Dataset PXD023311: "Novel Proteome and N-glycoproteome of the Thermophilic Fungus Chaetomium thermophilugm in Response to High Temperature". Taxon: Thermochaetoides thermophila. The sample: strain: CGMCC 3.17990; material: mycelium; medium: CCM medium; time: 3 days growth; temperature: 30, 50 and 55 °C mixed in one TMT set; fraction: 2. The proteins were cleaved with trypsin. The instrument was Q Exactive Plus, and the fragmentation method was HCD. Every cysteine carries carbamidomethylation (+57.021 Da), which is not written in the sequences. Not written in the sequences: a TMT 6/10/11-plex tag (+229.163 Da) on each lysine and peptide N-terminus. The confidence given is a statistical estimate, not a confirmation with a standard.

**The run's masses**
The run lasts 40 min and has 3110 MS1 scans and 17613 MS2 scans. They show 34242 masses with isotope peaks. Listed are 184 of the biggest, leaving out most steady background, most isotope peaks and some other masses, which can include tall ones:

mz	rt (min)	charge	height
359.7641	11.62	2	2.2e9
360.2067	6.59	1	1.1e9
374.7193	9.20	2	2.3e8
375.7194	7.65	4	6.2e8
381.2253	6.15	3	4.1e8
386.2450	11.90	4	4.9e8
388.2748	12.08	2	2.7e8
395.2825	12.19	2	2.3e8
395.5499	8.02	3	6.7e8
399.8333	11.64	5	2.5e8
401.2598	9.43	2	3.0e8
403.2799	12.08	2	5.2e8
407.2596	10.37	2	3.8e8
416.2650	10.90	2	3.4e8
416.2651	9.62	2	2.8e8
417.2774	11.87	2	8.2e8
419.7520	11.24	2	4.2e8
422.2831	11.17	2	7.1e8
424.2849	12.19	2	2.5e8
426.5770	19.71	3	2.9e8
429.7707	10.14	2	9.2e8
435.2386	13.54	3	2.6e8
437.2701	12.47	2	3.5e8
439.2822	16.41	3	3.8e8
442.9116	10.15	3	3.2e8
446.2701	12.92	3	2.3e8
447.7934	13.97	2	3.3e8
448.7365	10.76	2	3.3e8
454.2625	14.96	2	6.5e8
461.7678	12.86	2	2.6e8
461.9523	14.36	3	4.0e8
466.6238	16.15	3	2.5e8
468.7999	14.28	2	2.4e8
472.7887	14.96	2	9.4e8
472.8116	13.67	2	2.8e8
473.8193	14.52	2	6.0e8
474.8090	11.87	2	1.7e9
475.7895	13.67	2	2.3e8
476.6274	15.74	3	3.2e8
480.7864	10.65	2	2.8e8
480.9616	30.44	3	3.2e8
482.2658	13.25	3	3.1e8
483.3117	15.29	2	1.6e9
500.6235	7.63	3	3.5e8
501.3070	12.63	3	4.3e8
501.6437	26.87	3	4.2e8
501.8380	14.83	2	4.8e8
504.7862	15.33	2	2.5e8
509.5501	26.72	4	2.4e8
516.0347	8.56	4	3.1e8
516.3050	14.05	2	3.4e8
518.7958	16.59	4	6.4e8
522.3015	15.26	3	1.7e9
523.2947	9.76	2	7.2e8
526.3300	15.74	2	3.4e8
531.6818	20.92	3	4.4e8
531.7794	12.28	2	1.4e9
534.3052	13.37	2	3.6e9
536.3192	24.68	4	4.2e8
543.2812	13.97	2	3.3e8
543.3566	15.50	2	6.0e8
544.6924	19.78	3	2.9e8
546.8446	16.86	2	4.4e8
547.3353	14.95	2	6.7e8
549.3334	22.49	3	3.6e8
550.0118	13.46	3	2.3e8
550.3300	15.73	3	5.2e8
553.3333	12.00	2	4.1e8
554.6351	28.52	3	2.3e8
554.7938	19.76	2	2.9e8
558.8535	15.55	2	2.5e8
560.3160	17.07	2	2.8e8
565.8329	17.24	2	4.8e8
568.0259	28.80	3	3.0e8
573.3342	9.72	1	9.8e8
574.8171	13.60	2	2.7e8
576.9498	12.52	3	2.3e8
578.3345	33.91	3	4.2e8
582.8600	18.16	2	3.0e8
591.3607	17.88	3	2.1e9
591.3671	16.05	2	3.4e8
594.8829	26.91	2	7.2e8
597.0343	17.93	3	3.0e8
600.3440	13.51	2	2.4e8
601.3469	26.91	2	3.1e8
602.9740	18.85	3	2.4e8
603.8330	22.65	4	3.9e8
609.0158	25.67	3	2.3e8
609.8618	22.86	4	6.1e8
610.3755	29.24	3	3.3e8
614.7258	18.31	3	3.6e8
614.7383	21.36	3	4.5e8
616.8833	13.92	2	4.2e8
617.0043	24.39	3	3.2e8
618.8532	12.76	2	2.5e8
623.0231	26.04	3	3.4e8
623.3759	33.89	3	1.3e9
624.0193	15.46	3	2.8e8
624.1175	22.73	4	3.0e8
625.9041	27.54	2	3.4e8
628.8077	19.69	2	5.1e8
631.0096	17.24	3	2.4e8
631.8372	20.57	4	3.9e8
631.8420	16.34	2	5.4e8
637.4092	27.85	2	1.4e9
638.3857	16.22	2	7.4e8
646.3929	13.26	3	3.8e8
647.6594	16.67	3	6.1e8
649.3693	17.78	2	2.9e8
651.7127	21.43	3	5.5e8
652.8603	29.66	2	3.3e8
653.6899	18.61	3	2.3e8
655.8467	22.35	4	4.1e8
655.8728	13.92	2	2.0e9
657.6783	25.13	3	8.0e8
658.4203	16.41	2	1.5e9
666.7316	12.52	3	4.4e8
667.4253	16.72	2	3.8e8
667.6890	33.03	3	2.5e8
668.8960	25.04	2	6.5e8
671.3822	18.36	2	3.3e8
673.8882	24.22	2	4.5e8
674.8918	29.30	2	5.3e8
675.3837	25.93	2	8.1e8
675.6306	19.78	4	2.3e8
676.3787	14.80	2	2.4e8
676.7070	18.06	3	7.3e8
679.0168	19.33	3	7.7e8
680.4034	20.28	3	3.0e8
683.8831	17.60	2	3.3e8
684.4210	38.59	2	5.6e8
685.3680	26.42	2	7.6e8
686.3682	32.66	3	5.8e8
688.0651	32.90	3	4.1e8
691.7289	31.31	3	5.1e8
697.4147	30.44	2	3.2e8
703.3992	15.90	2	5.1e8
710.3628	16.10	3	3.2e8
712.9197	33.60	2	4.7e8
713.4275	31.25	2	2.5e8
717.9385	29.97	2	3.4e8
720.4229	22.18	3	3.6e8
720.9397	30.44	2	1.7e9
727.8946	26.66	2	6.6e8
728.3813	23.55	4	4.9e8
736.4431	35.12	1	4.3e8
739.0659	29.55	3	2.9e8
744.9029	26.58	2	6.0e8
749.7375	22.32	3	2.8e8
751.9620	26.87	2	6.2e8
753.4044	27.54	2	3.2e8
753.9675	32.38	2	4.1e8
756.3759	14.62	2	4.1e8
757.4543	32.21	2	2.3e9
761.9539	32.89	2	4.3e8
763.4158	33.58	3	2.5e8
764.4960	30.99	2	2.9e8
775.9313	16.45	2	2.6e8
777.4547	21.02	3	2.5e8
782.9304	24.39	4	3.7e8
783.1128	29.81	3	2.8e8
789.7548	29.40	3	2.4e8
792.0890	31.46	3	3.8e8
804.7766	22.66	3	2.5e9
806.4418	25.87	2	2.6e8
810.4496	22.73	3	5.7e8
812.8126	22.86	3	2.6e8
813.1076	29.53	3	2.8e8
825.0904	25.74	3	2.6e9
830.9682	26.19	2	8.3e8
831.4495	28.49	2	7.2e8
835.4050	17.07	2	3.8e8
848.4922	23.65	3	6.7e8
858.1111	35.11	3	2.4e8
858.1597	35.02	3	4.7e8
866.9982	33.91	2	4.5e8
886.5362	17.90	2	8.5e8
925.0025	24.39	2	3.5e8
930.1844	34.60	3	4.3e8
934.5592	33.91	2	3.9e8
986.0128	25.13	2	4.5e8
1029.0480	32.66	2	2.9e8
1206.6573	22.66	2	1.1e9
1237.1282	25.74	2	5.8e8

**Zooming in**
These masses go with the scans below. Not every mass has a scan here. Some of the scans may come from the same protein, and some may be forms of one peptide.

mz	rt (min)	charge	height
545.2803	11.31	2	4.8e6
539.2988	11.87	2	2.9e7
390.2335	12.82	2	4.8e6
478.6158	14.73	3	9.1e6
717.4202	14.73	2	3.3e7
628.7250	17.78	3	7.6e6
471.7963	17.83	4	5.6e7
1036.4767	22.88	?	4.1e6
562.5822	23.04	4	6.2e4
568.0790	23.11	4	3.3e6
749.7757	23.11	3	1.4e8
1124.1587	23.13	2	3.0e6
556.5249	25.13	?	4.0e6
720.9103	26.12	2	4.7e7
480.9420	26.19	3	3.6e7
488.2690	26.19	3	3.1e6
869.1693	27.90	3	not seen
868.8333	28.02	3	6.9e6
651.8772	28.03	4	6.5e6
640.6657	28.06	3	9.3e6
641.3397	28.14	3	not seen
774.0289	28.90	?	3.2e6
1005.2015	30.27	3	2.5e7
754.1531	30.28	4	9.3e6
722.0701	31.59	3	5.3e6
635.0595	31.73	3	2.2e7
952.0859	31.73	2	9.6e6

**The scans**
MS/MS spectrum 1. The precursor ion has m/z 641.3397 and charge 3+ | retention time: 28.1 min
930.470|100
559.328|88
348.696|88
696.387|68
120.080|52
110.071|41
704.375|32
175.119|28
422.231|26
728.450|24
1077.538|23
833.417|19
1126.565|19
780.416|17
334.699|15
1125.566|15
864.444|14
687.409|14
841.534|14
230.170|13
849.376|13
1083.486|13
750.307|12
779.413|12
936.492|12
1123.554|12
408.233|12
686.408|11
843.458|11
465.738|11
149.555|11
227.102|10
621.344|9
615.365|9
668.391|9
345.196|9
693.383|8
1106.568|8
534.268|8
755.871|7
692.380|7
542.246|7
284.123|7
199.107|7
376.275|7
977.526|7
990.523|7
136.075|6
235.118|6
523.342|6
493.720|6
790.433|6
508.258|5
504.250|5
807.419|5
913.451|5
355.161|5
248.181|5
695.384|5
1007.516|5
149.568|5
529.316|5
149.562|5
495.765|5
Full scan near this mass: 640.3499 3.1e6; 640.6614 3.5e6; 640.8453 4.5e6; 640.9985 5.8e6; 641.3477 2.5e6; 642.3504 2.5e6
Leading candidate: TIDHFFPEGIMVER as its M+2 isotope
P(correct): 0.90
Labelled peaks: y8 at 930.470 | b3 at 559.328 | b4^2 at 348.696 | b4 at 696.387 | imm F at 120.080 | imm H at 110.071 | y6 at 704.375 | y1 at 175.119 | b5^2 at 422.231 | y9 at 1077.538 | y7 at 833.417 | tag ion at 230.170 | b5 at 843.458 | y8^2 at 465.738 | internal PE at 227.102 | a4 at 668.391 | y4 at 534.268 | internal PEG at 284.123 | internal PE-CO at 199.107 | b6 at 990.523 | y8-NH3 at 913.451 | b6^2 at 495.765

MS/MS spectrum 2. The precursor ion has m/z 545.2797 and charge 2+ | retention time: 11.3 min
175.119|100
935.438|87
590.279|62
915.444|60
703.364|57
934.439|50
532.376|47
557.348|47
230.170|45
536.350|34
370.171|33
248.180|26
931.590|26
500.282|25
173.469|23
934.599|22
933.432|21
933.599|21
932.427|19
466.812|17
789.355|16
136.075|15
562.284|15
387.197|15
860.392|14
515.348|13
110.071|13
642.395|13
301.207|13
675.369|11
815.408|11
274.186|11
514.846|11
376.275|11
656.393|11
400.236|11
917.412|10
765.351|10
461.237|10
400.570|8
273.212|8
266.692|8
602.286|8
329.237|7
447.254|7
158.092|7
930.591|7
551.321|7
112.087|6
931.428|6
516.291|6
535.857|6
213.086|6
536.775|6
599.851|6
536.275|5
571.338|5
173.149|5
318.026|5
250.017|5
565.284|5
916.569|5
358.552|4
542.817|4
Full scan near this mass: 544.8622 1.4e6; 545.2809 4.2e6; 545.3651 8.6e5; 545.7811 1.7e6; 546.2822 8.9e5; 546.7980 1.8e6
Leading candidate: ACELPDR
P(correct): 0.95
Labelled peaks: y1 at 175.119 | b3 at 590.279 | b6 at 915.444 | b4 at 703.364 | tag ion at 230.170 | y3-NH3 at 370.171 | y4 at 500.282 | y6 at 789.355 | a3 at 562.284 | y3 at 387.197 | b1 at 301.207 | a4 at 675.369 | b2 at 461.237 | a1 at 273.212 | y1-NH3 at 158.092 | imm R-NH3 at 112.087 | prec-H2O^2 13C at 536.775 | prec-H2O^2 at 536.275

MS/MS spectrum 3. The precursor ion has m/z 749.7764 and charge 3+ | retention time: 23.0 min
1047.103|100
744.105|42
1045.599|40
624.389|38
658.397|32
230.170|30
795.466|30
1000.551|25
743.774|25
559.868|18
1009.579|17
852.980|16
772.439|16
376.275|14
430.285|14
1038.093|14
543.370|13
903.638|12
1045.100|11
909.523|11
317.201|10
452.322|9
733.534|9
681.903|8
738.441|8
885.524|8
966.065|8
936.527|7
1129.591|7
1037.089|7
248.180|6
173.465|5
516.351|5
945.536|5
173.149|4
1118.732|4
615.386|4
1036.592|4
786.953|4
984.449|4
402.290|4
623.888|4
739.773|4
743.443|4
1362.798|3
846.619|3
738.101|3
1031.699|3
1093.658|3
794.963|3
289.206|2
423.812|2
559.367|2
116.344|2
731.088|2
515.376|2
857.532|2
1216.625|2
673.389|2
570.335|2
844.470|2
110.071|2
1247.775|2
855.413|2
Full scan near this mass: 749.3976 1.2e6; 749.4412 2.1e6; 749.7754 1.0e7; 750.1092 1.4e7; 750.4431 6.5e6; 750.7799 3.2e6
Leading candidate: SLIDNIDESQGLKK
P(correct): 0.99
Labelled peaks: prec-NH3^3 at 744.105 | y7^2 at 624.389 | b4 at 658.397 | tag ion at 230.170 | y10^2 at 795.466 | b7 at 1000.551 | prec-H2O^3 at 743.774 | y6^2 at 559.868 | y11^2 at 852.980 | b5 at 772.439 | y1 at 376.275 | b2 at 430.285 | b3 at 543.370 | y4 at 903.638 | y12^2 at 909.523 | b1 at 317.201 | y4^2 at 452.322 | y2 at 733.534 | y8^2 at 681.903 | y9^2 at 738.441 | b6 at 885.524 | y13^2 at 966.065 | b13^2 at 936.527 | b8 at 1129.591 | y5^2 at 516.351 | y6 at 1118.732 | y7-H2O^2 at 615.386 | y10-NH3^2 at 786.953 | a2 at 402.290 | y8 at 1362.798 | y3 at 846.619 | y5 at 1031.699 | a1 at 289.206 | y3^2 at 423.812 | a3 at 515.376 | a6 at 857.532 | b9 at 1216.625 | y8-NH3^2 at 673.389 | y11-NH3^2 at 844.470 | y7 at 1247.775

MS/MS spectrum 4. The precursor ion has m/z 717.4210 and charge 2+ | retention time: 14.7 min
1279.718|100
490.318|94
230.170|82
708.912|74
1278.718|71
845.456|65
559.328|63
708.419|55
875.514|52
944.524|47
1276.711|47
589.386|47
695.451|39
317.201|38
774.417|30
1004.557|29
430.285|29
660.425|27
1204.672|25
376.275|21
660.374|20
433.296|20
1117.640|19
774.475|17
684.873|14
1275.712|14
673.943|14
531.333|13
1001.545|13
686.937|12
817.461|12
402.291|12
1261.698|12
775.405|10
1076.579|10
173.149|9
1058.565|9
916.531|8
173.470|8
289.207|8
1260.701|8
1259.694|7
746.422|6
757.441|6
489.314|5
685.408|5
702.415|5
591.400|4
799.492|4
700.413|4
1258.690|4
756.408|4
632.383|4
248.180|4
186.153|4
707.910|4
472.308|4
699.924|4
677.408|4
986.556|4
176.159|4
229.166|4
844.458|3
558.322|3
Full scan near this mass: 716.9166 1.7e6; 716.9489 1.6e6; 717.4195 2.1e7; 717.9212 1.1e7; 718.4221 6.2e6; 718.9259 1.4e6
Leading candidate: SLETNAVGGK
P(correct): 0.99
Labelled peaks: y3 at 490.318 | tag ion at 230.170 | prec-NH3^2 at 708.912 | b6 at 845.456 | b3 at 559.328 | prec-H2O^2 at 708.419 | y7 at 875.514 | b7 at 944.524 | y4 at 589.386 | b1 at 317.201 | b5 at 774.417 | y8 at 1004.557 | b2 at 430.285 | y5 at 660.425 | y1 at 376.275 | b4 at 660.374 | y2 at 433.296 | y9 at 1117.640 | a3 at 531.333 | b8 at 1001.545 | a6 at 817.461 | a2 at 402.291 | b9 at 1058.565 | a7 at 916.531 | a1 at 289.207 | a5 at 746.422 | y6-NH3 at 757.441 | b5-H2O at 756.408 | a4 at 632.383 | y3-H2O at 472.308

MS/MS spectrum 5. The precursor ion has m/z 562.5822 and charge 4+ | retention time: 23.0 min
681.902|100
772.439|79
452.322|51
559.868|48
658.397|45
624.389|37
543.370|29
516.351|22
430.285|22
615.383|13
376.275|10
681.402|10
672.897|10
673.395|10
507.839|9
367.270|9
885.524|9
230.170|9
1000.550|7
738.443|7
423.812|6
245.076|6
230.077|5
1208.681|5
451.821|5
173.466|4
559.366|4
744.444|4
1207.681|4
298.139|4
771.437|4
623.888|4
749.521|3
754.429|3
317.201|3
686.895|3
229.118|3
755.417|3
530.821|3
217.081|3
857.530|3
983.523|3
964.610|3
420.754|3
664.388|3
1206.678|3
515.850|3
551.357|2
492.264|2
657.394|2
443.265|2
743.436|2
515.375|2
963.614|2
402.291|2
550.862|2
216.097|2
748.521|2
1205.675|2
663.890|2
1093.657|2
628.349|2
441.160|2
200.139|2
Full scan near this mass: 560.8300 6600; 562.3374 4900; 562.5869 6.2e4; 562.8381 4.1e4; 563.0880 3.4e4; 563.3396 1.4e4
The same neutral mass as scan 3, in a different charge state and at about the same time. The peaks in common include scan 3's y1, y3^2, y4^2, y5^2, y6^2, y7^2, y8^2 and y9^2.
Leading candidate: SLIDNIDESQGLKK
P(correct): 0.99
Labelled peaks: y8^2 at 681.902 | b5 at 772.439 | y4^2 at 452.322 | y6^2 at 559.868 | b4 at 658.397 | y7^2 at 624.389 | b3 at 543.370 | y5^2 at 516.351 | b2 at 430.285 | y7-H2O^2 at 615.383 | y1 at 376.275 | y8-H2O^2 at 672.897 | y8-NH3^2 at 673.395 | y5-NH3^2 at 507.839 | y2^2 at 367.270 | b6 at 885.524 | tag ion at 230.170 | b7 at 1000.550 | y9^2 at 738.443 | y3^2 at 423.812 | internal DE at 245.076 | internal DN at 230.077 | a5 at 744.444 | b5-H2O at 754.429 | b1 at 317.201 | internal ID at 229.118 | b5-NH3 at 755.417 | internal ES at 217.081 | a6 at 857.530 | b7-NH3 at 983.523 | y6-NH3^2 at 551.357 | a3 at 515.375 | a2 at 402.291 | y6-H2O^2 at 550.862 | internal SQ at 216.097

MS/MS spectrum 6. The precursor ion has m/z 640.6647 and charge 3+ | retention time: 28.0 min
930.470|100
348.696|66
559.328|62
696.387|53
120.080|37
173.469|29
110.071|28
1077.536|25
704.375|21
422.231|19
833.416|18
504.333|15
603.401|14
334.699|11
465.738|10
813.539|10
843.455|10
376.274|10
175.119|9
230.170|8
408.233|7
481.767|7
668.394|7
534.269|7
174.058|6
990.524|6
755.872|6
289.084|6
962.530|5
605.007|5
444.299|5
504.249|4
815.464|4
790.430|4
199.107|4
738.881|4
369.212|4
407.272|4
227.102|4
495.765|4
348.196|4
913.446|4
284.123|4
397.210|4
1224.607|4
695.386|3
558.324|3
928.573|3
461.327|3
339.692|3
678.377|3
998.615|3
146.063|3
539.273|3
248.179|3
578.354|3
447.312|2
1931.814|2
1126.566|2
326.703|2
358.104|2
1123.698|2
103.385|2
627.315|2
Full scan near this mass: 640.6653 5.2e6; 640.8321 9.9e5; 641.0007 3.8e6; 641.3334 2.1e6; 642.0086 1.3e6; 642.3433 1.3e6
Leading candidate: TIDHFFPEGIMVER
P(correct): 0.99
Labelled peaks: y8 at 930.470 | b4^2 at 348.696 | b3 at 559.328 | b4 at 696.387 | imm F at 120.080 | imm H at 110.071 | y9 at 1077.536 | y6 at 704.375 | b5^2 at 422.231 | y7 at 833.416 | y8^2 at 465.738 | b5 at 843.455 | y1 at 175.119 | tag ion at 230.170 | a4 at 668.394 | y4 at 534.269 | b6 at 990.524 | a6 at 962.530 | b2 at 444.299 | a5 at 815.464 | internal PE-CO at 199.107 | internal PE at 227.102 | b6^2 at 495.765 | y8-NH3 at 913.446 | internal PEG at 284.123 | internal PEGI at 397.210 | y10 at 1224.607 | b4-H2O^2 at 339.692 | b4-H2O at 678.377 | y9^2 at 539.273 | internal PEGIMV at 627.315

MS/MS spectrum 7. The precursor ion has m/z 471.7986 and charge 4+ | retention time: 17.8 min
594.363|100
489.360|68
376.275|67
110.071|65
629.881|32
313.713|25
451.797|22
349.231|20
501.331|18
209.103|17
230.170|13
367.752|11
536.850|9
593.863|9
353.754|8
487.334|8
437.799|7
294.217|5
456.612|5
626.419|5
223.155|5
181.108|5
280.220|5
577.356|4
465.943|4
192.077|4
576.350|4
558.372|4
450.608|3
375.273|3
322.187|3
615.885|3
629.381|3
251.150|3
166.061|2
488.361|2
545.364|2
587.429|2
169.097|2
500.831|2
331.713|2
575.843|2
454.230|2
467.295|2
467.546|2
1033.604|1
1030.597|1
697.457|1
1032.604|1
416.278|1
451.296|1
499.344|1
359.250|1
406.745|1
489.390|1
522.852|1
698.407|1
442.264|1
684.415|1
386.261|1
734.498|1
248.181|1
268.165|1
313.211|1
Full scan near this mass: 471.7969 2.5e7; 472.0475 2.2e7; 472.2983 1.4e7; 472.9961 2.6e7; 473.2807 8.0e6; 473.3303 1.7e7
Leading candidate: KFPAVADAHIK
P(correct): 0.99
Labelled peaks: b7^2 at 594.363 | y2 at 489.360 | y1 at 376.275 | imm H at 110.071 | b8^2 at 629.881 | y3^2 at 313.713 | b4^2 at 451.797 | y4^2 at 349.231 | b5^2 at 501.331 | internal AH at 209.103 | tag ion at 230.170 | b2^2 at 367.752 | b6^2 at 536.850 | b1^2 at 294.217 | y3 at 626.419 | internal HI-CO at 223.155 | internal AH-CO at 181.108 | b9^3 at 465.943 | internal AHI at 322.187 | internal HI at 251.150 | b1 at 587.429 | internal PA at 169.097 | y9^2 at 575.843 | internal PAVAD at 454.230 | prec-H2O^4 at 467.295 | prec-H2O^4 13C at 467.546 | y4 at 697.457 | b3^2 at 416.278 | y1-NH3 at 359.250 | y5^2 at 406.745 | b9^2 at 698.407 | y6^2 at 442.264 | b2 at 734.498 | internal PAV at 268.165

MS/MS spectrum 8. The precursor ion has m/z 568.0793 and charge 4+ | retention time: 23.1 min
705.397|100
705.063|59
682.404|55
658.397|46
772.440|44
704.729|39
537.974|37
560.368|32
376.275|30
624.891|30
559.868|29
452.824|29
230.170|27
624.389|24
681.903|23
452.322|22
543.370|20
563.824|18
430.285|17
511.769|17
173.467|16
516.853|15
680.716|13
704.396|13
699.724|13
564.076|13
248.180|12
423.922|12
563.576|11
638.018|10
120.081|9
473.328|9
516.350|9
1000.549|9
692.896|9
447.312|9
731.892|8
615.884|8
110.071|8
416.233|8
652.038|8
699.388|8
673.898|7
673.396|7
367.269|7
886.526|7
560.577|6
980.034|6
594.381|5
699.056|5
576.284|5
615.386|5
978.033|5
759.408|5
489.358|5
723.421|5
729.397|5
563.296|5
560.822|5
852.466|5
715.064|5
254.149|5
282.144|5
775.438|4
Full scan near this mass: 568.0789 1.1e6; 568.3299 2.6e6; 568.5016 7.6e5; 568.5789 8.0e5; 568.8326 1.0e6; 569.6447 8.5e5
Relative to scan 3, this peptide measures about 21.98 Da heavier. Recurring here: that scan's b3, b4, b5, y1, y4^2, y5^2, y6^2 and y7^2. Shifted by that mass, divided by the ion's charge: that scan's y8^2 to 692.896.
Leading candidate: SLIDNIDESQGLKK with a sodium ion in place of a proton (+21.982 Da) (unlocalised)
P(correct): 0.90
Labelled peaks: b4 at 658.397 | b5 at 772.440 | y10^3 at 537.974 | y6^2 13C at 560.368 | y1 at 376.275 | y7^2 13C at 624.891 | y6^2 at 559.868 | tag ion at 230.170 | y7^2 at 624.389 | y4^2 at 452.322 | b3 at 543.370 | prec-NH3^4 at 563.824 | b2 at 430.285 | prec-NH3^4 13C at 564.076 | prec-H2O^4 at 563.576 | y5^2 at 516.350 | y8^2 at 692.896 | y2^2 at 367.269 | y7-H2O^2 at 615.386

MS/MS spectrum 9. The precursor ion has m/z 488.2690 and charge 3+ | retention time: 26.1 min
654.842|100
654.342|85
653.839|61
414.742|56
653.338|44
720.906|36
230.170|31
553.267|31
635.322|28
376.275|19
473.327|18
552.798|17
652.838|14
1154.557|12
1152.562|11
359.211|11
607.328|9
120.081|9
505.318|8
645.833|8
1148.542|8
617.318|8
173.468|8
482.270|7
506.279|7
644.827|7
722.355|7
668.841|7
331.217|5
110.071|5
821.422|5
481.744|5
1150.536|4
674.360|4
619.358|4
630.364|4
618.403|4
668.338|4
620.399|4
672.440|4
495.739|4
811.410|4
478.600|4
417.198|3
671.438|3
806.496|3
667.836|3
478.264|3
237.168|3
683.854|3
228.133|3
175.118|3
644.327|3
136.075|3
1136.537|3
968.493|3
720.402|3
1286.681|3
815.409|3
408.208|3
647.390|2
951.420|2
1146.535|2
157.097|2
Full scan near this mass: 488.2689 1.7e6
Leading candidate: unassigned

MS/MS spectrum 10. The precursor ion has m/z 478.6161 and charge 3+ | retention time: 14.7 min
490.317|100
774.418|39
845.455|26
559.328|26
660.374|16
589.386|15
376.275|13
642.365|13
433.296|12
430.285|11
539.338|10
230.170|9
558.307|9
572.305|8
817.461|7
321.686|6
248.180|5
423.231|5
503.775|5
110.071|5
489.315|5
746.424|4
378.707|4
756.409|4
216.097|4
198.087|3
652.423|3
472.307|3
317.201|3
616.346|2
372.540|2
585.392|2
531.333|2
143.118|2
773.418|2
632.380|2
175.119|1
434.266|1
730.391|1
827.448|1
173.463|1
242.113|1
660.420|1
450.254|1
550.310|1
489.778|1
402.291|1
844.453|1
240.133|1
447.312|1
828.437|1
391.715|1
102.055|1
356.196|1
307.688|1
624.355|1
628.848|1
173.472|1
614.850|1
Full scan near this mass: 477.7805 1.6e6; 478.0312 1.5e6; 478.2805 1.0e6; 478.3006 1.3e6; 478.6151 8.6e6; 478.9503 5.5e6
The same neutral mass as scan 4, in a different charge state and at about the same time. The peaks in common include scan 4's b4, b5, b6, y1, y2, y3, y4 and y5.
Leading candidate: SLETNAVGGK
P(correct): 0.99
Labelled peaks: y3 at 490.317 | b5 at 774.418 | b6 at 845.455 | b3 at 559.328 | b4 at 660.374 | y4 at 589.386 | y1 at 376.275 | b4-H2O at 642.365 | y2 at 433.296 | b2 at 430.285 | tag ion at 230.170 | a6 at 817.461 | a5 at 746.424 | b5-H2O at 756.409 | internal TN at 216.097 | internal TN-H2O at 198.087 | y3-H2O at 472.307 | b1 at 317.201 | a3 at 531.333 | a4 at 632.380 | b6-H2O at 827.448 | y5 at 660.420 | a2 at 402.291 | imm E at 102.055

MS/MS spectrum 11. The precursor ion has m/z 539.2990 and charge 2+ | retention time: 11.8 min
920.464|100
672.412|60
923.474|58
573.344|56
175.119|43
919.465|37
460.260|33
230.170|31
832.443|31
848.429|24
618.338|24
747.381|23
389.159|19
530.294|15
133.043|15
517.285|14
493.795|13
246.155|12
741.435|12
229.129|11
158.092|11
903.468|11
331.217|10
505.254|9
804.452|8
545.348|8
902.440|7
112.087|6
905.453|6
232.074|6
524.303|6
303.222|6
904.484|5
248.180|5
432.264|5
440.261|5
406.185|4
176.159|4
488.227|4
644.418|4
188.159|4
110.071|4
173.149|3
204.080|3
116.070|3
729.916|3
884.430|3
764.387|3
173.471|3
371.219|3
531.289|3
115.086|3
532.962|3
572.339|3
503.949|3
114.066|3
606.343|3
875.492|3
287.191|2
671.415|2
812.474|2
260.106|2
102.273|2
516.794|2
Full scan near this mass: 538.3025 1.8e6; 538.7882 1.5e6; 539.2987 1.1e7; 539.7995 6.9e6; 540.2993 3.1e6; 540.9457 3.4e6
Leading candidate: TEIVCAR
P(correct): 0.99
Labelled peaks: b4 at 672.412 | b3 at 573.344 | y1 at 175.119 | b2 at 460.260 | tag ion at 230.170 | b5 at 832.443 | y5 at 618.338 | y6 at 747.381 | y3-NH3 at 389.159 | prec-H2O^2 at 530.294 | imm C(cam) at 133.043 | y2 at 246.155 | y2-NH3 at 229.129 | y1-NH3 at 158.092 | b1 at 331.217 | y4 at 505.254 | a5 at 804.452 | a3 at 545.348 | imm R-NH3 at 112.087 | internal CA at 232.074 | a1 at 303.222 | a2 at 432.264 | y3 at 406.185 | y4-NH3 at 488.227 | a4 at 644.418 | internal CA-CO at 204.080 | internal VC at 260.106

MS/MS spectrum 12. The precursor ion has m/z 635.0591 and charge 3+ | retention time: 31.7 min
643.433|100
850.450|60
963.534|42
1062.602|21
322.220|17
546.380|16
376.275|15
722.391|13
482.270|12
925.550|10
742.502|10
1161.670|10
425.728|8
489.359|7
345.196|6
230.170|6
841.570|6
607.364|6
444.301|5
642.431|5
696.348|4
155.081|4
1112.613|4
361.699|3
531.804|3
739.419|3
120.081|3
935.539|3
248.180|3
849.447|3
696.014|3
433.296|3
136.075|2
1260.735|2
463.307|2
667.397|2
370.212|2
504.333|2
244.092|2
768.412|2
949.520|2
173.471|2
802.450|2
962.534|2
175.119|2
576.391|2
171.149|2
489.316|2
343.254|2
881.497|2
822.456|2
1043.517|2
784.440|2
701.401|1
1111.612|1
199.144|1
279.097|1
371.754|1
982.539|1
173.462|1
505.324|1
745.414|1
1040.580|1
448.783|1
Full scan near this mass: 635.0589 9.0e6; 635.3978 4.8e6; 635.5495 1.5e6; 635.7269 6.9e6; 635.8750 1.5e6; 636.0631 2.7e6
Leading candidate: LTYDQLVVVPGIK
P(correct): 0.99
Labelled peaks: y4 at 643.433 | b5 at 850.450 | b6 at 963.534 | b7 at 1062.602 | y4^2 at 322.220 | y3 at 546.380 | y1 at 376.275 | b4 at 722.391 | y5 at 742.502 | b8 at 1161.670 | y2 at 489.359 | tag ion at 230.170 | y6 at 841.570 | b3 at 607.364 | b2 at 444.301 | internal PG at 155.081 | a6 at 935.539 | imm Y at 136.075 | b9 at 1260.735 | internal DQ at 244.092 | internal VV-CO at 171.149 | b1 at 343.254 | a5 at 822.456 | internal VV at 199.144 | internal YD at 279.097 | y5^2 at 371.754

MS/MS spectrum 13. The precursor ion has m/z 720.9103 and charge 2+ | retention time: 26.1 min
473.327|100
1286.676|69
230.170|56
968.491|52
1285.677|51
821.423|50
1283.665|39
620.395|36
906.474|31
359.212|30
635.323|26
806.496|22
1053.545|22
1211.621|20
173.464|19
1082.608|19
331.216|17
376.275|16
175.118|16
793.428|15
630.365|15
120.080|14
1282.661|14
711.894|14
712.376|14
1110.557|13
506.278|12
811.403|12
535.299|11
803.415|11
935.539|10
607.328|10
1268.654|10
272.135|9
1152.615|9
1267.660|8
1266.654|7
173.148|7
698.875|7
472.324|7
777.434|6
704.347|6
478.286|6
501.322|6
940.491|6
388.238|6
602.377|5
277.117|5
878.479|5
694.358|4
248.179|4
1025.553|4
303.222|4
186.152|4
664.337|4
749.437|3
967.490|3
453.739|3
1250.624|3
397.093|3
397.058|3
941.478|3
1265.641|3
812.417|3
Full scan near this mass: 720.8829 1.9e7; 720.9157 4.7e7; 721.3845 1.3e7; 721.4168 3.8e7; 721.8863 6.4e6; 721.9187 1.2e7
Leading candidate: EFESVFPK
P(correct): 0.99
Labelled peaks: y2 at 473.327 | tag ion at 230.170 | b6 at 968.491 | b5 at 821.423 | y3 at 620.395 | b1 at 359.212 | b3 at 635.323 | y5 at 806.496 | y7 at 1082.608 | a1 at 331.216 | y1 at 376.275 | a5 at 793.428 | imm F at 120.080 | b2 at 506.278 | b5-H2O at 803.415 | y6 at 935.539 | a3 at 607.328 | b4-H2O at 704.347 | a2 at 478.286 | a6 at 940.491 | internal FE at 277.117
Likely co-fragmented peptide: TGIEFEFVNR, charge 2, m/z 720.89; its peaks: y1 at 175.118 | b2 at 388.238 | b3 at 501.322 | y4 at 535.299 | b4 at 630.365 | y5 at 664.337 | b5 at 777.434 | y6 at 811.403 | b6 at 906.474 | b7 at 1053.545 | y9 at 1110.557 | b8 at 1152.615 | b9 at 1266.654

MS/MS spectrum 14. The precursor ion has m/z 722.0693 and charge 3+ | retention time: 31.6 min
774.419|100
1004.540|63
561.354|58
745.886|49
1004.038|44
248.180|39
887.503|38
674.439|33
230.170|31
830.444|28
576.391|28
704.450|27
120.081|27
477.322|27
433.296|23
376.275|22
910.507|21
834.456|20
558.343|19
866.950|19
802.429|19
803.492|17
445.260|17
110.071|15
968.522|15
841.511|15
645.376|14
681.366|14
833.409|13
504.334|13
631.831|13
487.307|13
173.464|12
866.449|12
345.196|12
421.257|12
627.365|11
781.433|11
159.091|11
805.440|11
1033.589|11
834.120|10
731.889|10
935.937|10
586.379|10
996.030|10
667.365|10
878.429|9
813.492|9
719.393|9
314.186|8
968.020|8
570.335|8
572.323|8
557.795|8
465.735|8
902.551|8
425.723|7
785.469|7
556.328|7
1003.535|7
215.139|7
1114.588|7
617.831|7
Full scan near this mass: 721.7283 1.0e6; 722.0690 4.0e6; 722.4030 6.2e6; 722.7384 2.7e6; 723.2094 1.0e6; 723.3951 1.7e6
Leading candidate: DYWRPLAMVELGAGK
P(correct): 0.99
Labelled peaks: y4 at 561.354 | b10^2 at 745.886 | y5 at 674.439 | tag ion at 230.170 | y2 at 433.296 | y1 at 376.275 | y14^2 at 910.507 | b13^2 13C at 866.950 | b11^2 at 802.429 | b9^2 at 681.366 | b4-NH3 at 833.409 | y3 at 504.334 | b8^2 at 631.831 | y3-NH3 at 487.307 | b13^2 at 866.449 | b1 at 345.196 | imm W at 159.091 | y8 at 1033.589 | b7-NH3^2 at 557.795 | b5-NH3^2 at 465.735 | y7 at 902.551 | b4^2 at 425.723 | y6-H2O at 785.469 | b7-NH3 at 1114.588

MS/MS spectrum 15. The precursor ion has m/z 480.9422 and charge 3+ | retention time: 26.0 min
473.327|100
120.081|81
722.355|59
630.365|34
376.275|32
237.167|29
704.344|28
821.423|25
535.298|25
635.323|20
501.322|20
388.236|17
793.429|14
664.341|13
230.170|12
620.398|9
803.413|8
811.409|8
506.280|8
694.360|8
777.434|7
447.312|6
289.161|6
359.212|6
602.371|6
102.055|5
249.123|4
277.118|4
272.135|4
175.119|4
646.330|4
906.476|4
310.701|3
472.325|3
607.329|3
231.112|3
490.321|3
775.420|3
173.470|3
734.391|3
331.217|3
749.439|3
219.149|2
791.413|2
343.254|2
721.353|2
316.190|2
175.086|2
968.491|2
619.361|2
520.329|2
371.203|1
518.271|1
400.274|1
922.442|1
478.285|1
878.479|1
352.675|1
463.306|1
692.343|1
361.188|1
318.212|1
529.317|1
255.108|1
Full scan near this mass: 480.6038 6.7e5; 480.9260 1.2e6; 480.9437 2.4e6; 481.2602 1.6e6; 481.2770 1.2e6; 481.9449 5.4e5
Same neutral mass as scan 13, at another charge and at about the same time. The peaks in common include that scan's b1, b2, b3, b5, b6, y1, y2 and y3.
Leading candidate: EFESVFPK
P(correct): 0.99
Labelled peaks: y2 at 473.327 | imm F at 120.081 | b4 at 722.355 | y1 at 376.275 | y2^2 at 237.167 | b4-H2O at 704.344 | b5 at 821.423 | b3 at 635.323 | a5 at 793.429 | tag ion at 230.170 | y3 at 620.398 | b5-H2O at 803.413 | b2 at 506.280 | a4 at 694.360 | b1 at 359.212 | imm E at 102.055 | internal FE-CO at 249.123 | internal FE at 277.118 | y3^2 at 310.701 | a3 at 607.329 | a1 at 331.217 | b6 at 968.491 | a2 at 478.285
Likely co-fragmented peptide: TGIEFEFVNR, charge 3, m/z 480.93; its peaks: y1 at 175.119 | y2 at 289.161 | b2 at 388.236 | b3 at 501.322 | y4 at 535.298 | b4 at 630.365 | y5 at 664.341 | b5 at 777.434 | y6 at 811.409 | b6 at 906.476

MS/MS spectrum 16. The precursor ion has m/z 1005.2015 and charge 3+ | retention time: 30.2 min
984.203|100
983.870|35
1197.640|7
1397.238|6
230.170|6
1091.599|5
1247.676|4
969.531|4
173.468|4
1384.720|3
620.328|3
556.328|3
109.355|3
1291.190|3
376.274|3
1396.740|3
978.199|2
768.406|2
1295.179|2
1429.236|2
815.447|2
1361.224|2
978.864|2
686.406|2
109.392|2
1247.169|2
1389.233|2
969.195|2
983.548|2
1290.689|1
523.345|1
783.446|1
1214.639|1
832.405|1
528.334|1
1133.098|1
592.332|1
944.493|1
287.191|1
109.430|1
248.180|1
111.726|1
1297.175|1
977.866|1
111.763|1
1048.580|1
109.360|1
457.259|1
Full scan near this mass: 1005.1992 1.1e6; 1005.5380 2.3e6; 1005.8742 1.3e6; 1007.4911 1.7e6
Leading candidate: GM[Oxidation]SVPDSASLLLGRPLTEEEYFK
P(correct): 0.90
Labelled peaks: prec-CH4SO^3 13C at 984.203 | prec-CH4SO^3 at 983.870 | y19^2 at 1197.640 | tag ion at 230.170 | y17^2 at 1091.599 | y20^2 13C at 1247.676 | y9 at 1384.720 | b4 at 620.328 | b4-CH4SO at 556.328 | y21^2 13C at 1291.190 | y1 at 376.274 | b6-CH4SO at 768.406 | y4 at 815.447 | y3 at 686.406 | y20^2 at 1247.169 | y21^2 at 1290.689 | y2 at 523.345 | b6 at 832.405 | a4 at 592.332 | y5 at 944.493 | b1 at 287.191 | b3-CH4SO at 457.259

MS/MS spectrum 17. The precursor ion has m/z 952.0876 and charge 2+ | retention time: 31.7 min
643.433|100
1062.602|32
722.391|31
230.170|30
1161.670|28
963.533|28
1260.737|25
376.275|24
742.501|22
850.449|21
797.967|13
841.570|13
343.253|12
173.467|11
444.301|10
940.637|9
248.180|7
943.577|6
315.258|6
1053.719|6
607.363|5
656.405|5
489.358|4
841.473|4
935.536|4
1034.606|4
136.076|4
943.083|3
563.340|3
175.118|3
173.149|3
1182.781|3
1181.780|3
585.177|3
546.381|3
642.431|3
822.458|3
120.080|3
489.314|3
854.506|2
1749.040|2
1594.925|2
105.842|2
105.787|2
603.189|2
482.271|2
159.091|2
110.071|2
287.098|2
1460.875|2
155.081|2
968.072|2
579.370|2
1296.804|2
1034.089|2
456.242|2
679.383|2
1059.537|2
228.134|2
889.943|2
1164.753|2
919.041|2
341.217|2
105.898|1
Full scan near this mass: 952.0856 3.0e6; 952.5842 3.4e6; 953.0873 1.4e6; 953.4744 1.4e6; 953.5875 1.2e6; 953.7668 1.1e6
Same neutral mass as scan 12, at another charge and at about the same time. Recurring here: that scan's b8, b9, y1, y2, y3, y4, y5 and y6.
Leading candidate: LTYDQLVVVPGIK
P(correct): 0.99
Labelled peaks: y4 at 643.433 | b7 at 1062.602 | b4 at 722.391 | tag ion at 230.170 | b8 at 1161.670 | b6 at 963.533 | b9 at 1260.737 | y1 at 376.275 | y5 at 742.501 | b5 at 850.449 | y6 at 841.570 | b1 at 343.253 | b2 at 444.301 | y7 at 940.637 | prec-NH3^2 at 943.577 | a1 at 315.258 | y8 at 1053.719 | b3 at 607.363 | y2 at 489.358 | a6 at 935.536 | a7 at 1034.606 | imm Y at 136.076 | prec-H2O^2 at 943.083 | y9 13C at 1182.781 | y9 at 1181.780 | y3 at 546.381 | a5 at 822.458 | internal PG at 155.081 | a3 at 579.370 | y10 at 1296.804 | internal DQLV at 456.242 | y9-NH3 at 1164.753 | internal QLV at 341.217

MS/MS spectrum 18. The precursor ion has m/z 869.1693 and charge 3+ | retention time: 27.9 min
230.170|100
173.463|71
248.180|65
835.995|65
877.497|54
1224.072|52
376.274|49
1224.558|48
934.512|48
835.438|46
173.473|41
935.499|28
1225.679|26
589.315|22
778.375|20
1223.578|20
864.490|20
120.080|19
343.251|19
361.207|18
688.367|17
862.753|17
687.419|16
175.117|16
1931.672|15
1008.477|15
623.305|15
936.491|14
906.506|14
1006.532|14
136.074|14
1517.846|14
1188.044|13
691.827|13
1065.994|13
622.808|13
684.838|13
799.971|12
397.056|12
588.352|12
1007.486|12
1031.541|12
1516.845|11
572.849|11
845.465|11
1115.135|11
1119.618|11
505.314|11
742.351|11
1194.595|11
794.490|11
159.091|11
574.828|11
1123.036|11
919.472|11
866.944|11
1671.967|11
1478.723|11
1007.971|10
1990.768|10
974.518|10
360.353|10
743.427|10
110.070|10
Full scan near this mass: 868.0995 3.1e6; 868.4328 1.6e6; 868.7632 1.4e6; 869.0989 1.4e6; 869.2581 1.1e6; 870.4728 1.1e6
Leading candidate: ISEEFVPPKIEPFQEK as its M+1 isotope
P(correct): 0.99
Labelled peaks: tag ion at 230.170 | y10^2 at 835.995 | y5 at 877.497 | y1 at 376.274 | b6 at 934.512 | b5 at 835.438 | b11^2 at 864.490 | imm F at 120.080 | b1 at 343.251 | b4 at 688.367 | a6 at 906.506 | y6 at 1006.532 | b10^2 at 799.971 | b7 at 1031.541 | b15^2 at 1115.135 | y7 at 1119.618 | y2 at 505.314 | internal PPKIE at 794.490 | b9^2 at 743.427

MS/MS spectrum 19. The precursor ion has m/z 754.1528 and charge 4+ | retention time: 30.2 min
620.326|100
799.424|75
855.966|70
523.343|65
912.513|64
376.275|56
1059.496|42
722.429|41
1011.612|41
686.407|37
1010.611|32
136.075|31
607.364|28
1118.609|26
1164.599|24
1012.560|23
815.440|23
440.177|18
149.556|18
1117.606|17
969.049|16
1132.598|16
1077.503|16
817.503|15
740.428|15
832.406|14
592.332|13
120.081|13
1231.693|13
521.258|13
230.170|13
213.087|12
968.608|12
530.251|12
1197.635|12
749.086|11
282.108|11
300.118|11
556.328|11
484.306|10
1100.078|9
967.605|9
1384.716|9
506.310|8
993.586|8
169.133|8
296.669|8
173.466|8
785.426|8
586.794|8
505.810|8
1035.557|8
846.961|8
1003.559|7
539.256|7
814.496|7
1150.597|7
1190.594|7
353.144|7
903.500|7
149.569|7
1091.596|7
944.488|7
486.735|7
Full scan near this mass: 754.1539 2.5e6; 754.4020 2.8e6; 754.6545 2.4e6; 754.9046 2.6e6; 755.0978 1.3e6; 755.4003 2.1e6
Same neutral mass as scan 16, in a different charge state and at about the same time. The peaks in common include that scan's b6, y1, y2, y3, y5, y9, y17^2 and y19^2.
Leading candidate: GM[Oxidation]SVPDSASLLLGRPLTEEEYFK
P(correct): 0.99
Labelled peaks: b4 at 620.326 | y11^2 at 799.424 | y12^2 at 855.966 | y2 at 523.343 | y13^2 at 912.513 | y1 at 376.275 | b9-H2O at 1059.496 | y3 at 686.407 | imm Y at 136.075 | b20^2 at 1164.599 | y15^2 at 1012.560 | y14^2 at 969.049 | b9 at 1077.503 | b6 at 832.406 | a4 at 592.332 | imm F at 120.081 | b3 at 521.258 | tag ion at 230.170 | internal PD at 213.087 | y19^2 at 1197.635 | internal PDS-H2O at 282.108 | internal PDS at 300.118 | b4-CH4SO at 556.328 | b19^2 at 1100.078 | y9 at 1384.716 | b18^2 at 1035.557 | y12-H2O^2 at 846.961 | y15-H2O^2 at 1003.559 | b10 at 1190.594 | y13-H2O^2 at 903.500 | y17^2 at 1091.596 | y5 at 944.488

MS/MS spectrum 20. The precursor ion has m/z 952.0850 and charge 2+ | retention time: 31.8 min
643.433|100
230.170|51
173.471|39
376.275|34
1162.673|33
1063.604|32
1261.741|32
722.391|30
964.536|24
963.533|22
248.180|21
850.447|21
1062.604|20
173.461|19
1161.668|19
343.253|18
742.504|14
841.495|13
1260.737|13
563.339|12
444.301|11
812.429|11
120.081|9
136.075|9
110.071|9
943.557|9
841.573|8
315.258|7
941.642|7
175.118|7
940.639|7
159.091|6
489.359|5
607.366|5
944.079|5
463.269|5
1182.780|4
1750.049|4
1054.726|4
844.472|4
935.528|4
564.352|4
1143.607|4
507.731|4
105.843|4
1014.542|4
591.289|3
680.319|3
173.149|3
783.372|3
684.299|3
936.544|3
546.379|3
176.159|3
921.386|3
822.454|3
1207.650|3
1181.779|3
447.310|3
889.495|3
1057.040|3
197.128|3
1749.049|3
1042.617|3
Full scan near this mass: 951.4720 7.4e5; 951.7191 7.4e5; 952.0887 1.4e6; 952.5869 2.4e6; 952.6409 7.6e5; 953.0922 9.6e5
Same neutral mass as scan 12, at another charge and at about the same time. Shared peaks include scan 12's b8, b9, y1, y2, y3, y4, y5 and y6.
Leading candidate: LTYDQLVVVPGIK
P(correct): 0.99
Labelled peaks: y4 at 643.433 | tag ion at 230.170 | y1 at 376.275 | b4 at 722.391 | b6 13C at 964.536 | b6 at 963.533 | b5 at 850.447 | b7 at 1062.604 | b8 at 1161.668 | b1 at 343.253 | y5 at 742.504 | b9 at 1260.737 | b2 at 444.301 | imm Y at 136.075 | y6 at 841.573 | a1 at 315.258 | y7 13C at 941.642 | y7 at 940.639 | y2 at 489.359 | b3 at 607.366 | y9 13C at 1182.780 | y3 at 546.379 | a5 at 822.454 | y9 at 1181.779 | internal VP at 197.128

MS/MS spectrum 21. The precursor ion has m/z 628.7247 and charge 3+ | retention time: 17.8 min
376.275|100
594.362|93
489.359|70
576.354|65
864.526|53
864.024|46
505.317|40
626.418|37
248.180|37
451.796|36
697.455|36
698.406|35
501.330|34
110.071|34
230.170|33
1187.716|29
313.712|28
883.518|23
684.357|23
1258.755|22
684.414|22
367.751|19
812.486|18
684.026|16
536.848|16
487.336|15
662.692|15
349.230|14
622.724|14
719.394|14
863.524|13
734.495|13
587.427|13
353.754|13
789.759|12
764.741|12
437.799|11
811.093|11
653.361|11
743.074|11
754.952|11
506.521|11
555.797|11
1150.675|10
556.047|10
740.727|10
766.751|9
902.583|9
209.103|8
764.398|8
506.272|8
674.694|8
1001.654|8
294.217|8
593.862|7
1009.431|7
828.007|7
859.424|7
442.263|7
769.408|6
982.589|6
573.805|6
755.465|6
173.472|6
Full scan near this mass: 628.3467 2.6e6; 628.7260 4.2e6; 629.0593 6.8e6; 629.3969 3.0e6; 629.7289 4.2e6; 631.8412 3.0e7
The same neutral mass as scan 7, in a different charge state and at about the same time. The peaks in common include that scan's b9^2, y1, y2, y3, y3^2, y4, y4^2 and y6^2.
Leading candidate: KFPAVADAHIK
P(correct): 0.99
Labelled peaks: y1 at 376.275 | b7^2 at 594.362 | y2 at 489.359 | y3 at 626.418 | b4^2 at 451.796 | y4 at 697.455 | b9^2 at 698.406 | b5^2 at 501.330 | imm H at 110.071 | tag ion at 230.170 | b7 at 1187.716 | y3^2 at 313.712 | y6 at 883.518 | b8 at 1258.755 | b2^2 at 367.751 | y5 at 812.486 | b6^2 at 536.848 | y4^2 at 349.230 | prec-H2O^3 at 622.724 | b2 at 734.495 | b1 at 587.427 | b10^2 at 754.952 | y9 at 1150.675 | b4 at 902.583 | internal AH at 209.103 | b5 at 1001.654 | b1^2 at 294.217 | y6^2 at 442.263 | y7 at 982.589

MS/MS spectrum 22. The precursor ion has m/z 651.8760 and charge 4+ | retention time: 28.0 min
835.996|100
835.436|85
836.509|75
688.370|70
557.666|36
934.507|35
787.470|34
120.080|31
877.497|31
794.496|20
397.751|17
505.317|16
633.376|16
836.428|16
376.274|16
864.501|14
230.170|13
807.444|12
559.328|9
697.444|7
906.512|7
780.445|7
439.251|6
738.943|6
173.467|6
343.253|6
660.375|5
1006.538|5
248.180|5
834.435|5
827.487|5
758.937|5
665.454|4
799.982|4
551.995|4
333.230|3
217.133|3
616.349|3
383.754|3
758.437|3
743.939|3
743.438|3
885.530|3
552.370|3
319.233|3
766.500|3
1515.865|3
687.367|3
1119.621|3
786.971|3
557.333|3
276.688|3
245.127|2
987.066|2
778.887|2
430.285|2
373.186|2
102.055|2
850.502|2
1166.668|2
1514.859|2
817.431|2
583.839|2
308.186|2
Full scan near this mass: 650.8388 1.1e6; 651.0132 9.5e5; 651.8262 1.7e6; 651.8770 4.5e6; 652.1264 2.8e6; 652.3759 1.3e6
Leading candidate: ISEEFVPPKIEPFQEK
P(correct): 0.99
Labelled peaks: y10^2 at 835.996 | b5 at 835.436 | b4 at 688.370 | y10^3 at 557.666 | b6 at 934.507 | y9^2 at 787.470 | imm F at 120.080 | y5 at 877.497 | internal PPKIE at 794.496 | y2 at 505.317 | y3 at 633.376 | y1 at 376.274 | b11^2 at 864.501 | tag ion at 230.170 | a5 at 807.444 | b3 at 559.328 | internal PKIE at 697.444 | a6 at 906.512 | y4 at 780.445 | y5^2 at 439.251 | y8^2 at 738.943 | b1 at 343.253 | a4 at 660.375 | y6 at 1006.538 | y10-NH3^2 at 827.487 | internal PPKI at 665.454 | b10^2 at 799.982 | internal PF-CO at 217.133 | y3-NH3 at 616.349 | b9^2 13C at 743.939 | b9^2 at 743.438 | y11^2 at 885.530 | internal PPK at 552.370 | y7 at 1119.621 | internal PF at 245.127 | b2 at 430.285 | internal PFQ at 373.186 | imm E at 102.055 | b5-H2O at 817.431 | y3-H2O^2 at 308.186

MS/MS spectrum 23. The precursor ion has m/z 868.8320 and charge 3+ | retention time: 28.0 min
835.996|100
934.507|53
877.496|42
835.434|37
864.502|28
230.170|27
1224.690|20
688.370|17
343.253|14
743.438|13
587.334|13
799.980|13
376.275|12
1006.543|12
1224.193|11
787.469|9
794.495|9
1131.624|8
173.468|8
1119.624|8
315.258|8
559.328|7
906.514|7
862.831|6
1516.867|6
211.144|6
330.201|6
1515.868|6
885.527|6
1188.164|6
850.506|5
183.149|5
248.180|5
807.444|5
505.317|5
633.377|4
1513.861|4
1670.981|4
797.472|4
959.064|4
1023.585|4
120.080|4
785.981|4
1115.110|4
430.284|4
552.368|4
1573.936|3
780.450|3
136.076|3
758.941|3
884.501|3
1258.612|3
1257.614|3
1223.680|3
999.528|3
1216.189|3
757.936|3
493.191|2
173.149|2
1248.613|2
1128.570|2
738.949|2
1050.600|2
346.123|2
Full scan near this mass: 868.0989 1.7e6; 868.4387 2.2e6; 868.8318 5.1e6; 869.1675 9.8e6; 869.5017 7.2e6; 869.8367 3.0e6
Same neutral mass as scan 22, at another charge and at about the same time. Shared peaks include that scan's y4, y5, y6, y7, y8^2, y9^2, y10^2 and y11^2.
Leading candidate: ISEEFVPPKIEPFQEK
P(correct): 0.99
Labelled peaks: y10^2 at 835.996 | b6 at 934.507 | y5 at 877.496 | b5 at 835.434 | b11^2 at 864.502 | tag ion at 230.170 | b4 at 688.370 | b1 at 343.253 | b9^2 at 743.438 | b10^2 at 799.980 | y1 at 376.275 | y6 at 1006.543 | y9^2 at 787.469 | internal PPKIE at 794.495 | y15^2 at 1131.624 | y7 at 1119.624 | a1 at 315.258 | b3 at 559.328 | a6 at 906.514 | prec-H2O^3 at 862.831 | y11^2 at 885.527 | a5 at 807.444 | y2 at 505.317 | y3 at 633.377 | y10 at 1670.981 | y12^2 at 959.064 | y13^2 at 1023.585 | imm F at 120.080 | b15^2 at 1115.110 | b2 at 430.284 | internal PPK at 552.368 | y9 at 1573.936 | y4 at 780.450 | internal SEEF at 493.191 | y8^2 at 738.949 | b14^2 at 1050.600 | internal SEE at 346.123

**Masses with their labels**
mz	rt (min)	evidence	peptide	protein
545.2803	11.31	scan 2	ACELPDR	Mannan endo-1,6-alpha-mannosidase (G0RXS3)
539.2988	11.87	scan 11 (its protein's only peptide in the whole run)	TEIVCAR	Peptide-methionine (R)-S-oxide reductase (G0S911) (rests on one peptide)
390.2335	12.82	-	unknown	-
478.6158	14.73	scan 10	SLETNAVGGK	Putative farnesyl pyrophosphate protein (G0S7R8)
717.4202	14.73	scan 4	SLETNAVGGK	Putative farnesyl pyrophosphate protein (G0S7R8)
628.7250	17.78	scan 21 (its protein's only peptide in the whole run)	KFPAVADAHIK	MICOS complex subunit (G0SDV0) (rests on one peptide)
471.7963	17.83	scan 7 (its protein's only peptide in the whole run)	KFPAVADAHIK	MICOS complex subunit (G0SDV0) (rests on one peptide)
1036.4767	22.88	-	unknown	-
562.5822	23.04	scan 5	SLIDNIDESQGLKK	Putative farnesyl pyrophosphate protein (G0S7R8)
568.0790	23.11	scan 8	SLIDNIDESQGLKK, carrying a sodium ion in place of a proton (+21.982 Da) at an undetermined site	Putative farnesyl pyrophosphate protein (G0S7R8)
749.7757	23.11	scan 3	SLIDNIDESQGLKK	Putative farnesyl pyrophosphate protein (G0S7R8)
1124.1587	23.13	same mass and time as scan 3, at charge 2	SLIDNIDESQGLKK	Putative farnesyl pyrophosphate protein (G0S7R8)
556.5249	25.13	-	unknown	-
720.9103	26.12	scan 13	EFESVFPK	Putative farnesyl pyrophosphate protein (G0S7R8)
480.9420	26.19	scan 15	EFESVFPK	Putative farnesyl pyrophosphate protein (G0S7R8)
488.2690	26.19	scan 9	unknown	-
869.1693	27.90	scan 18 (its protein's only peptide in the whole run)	ISEEFVPPKIEPFQEK as its M+1 isotope	PRT1 (rests on one peptide)
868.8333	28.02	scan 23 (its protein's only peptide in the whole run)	ISEEFVPPKIEPFQEK	PRT1 (rests on one peptide)
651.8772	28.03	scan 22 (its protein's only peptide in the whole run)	ISEEFVPPKIEPFQEK	PRT1 (rests on one peptide)
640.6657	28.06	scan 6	TIDHFFPEGIMVER	Mannan endo-1,6-alpha-mannosidase (G0RXS3)
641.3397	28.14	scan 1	TIDHFFPEGIMVER as its M+2 isotope	Mannan endo-1,6-alpha-mannosidase (G0RXS3)
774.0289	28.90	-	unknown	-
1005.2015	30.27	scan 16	GM[Oxidation]SVPDSASLLLGRPLTEEEYFK	Putative farnesyl pyrophosphate protein (G0S7R8)
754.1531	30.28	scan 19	GM[Oxidation]SVPDSASLLLGRPLTEEEYFK	Putative farnesyl pyrophosphate protein (G0S7R8)
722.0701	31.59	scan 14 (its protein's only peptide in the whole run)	DYWRPLAMVELGAGK	Large ribosomal subunit protein mL67 (G0S4G5) (rests on one peptide)
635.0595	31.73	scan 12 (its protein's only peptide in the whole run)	LTYDQLVVVPGIK	FAD/NAD(P)-binding domain-containing protein (G0SBA1) (rests on one peptide)
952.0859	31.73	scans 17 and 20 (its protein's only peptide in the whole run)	LTYDQLVVVPGIK	FAD/NAD(P)-binding domain-containing protein (G0SBA1) (rests on one peptide)

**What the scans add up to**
- Scans 1, 2 and 6: 2 peptides of Mannan endo-1,6-alpha-mannosidase (CTHT_0000200, G0RXS3, Chaetomium thermophilum). These scans cover residues 297-317 of its 473 residues.
- Scans 3, 4, 5, 8, 10, 13, 15, 16 and 19: 4 peptides of Putative farnesyl pyrophosphate protein (CTHT_0028580, G0S7R8, Chaetomium thermophilum). These scans cover residues 9-16, 41-50, 54-76 and 319-332 of its 347 residues.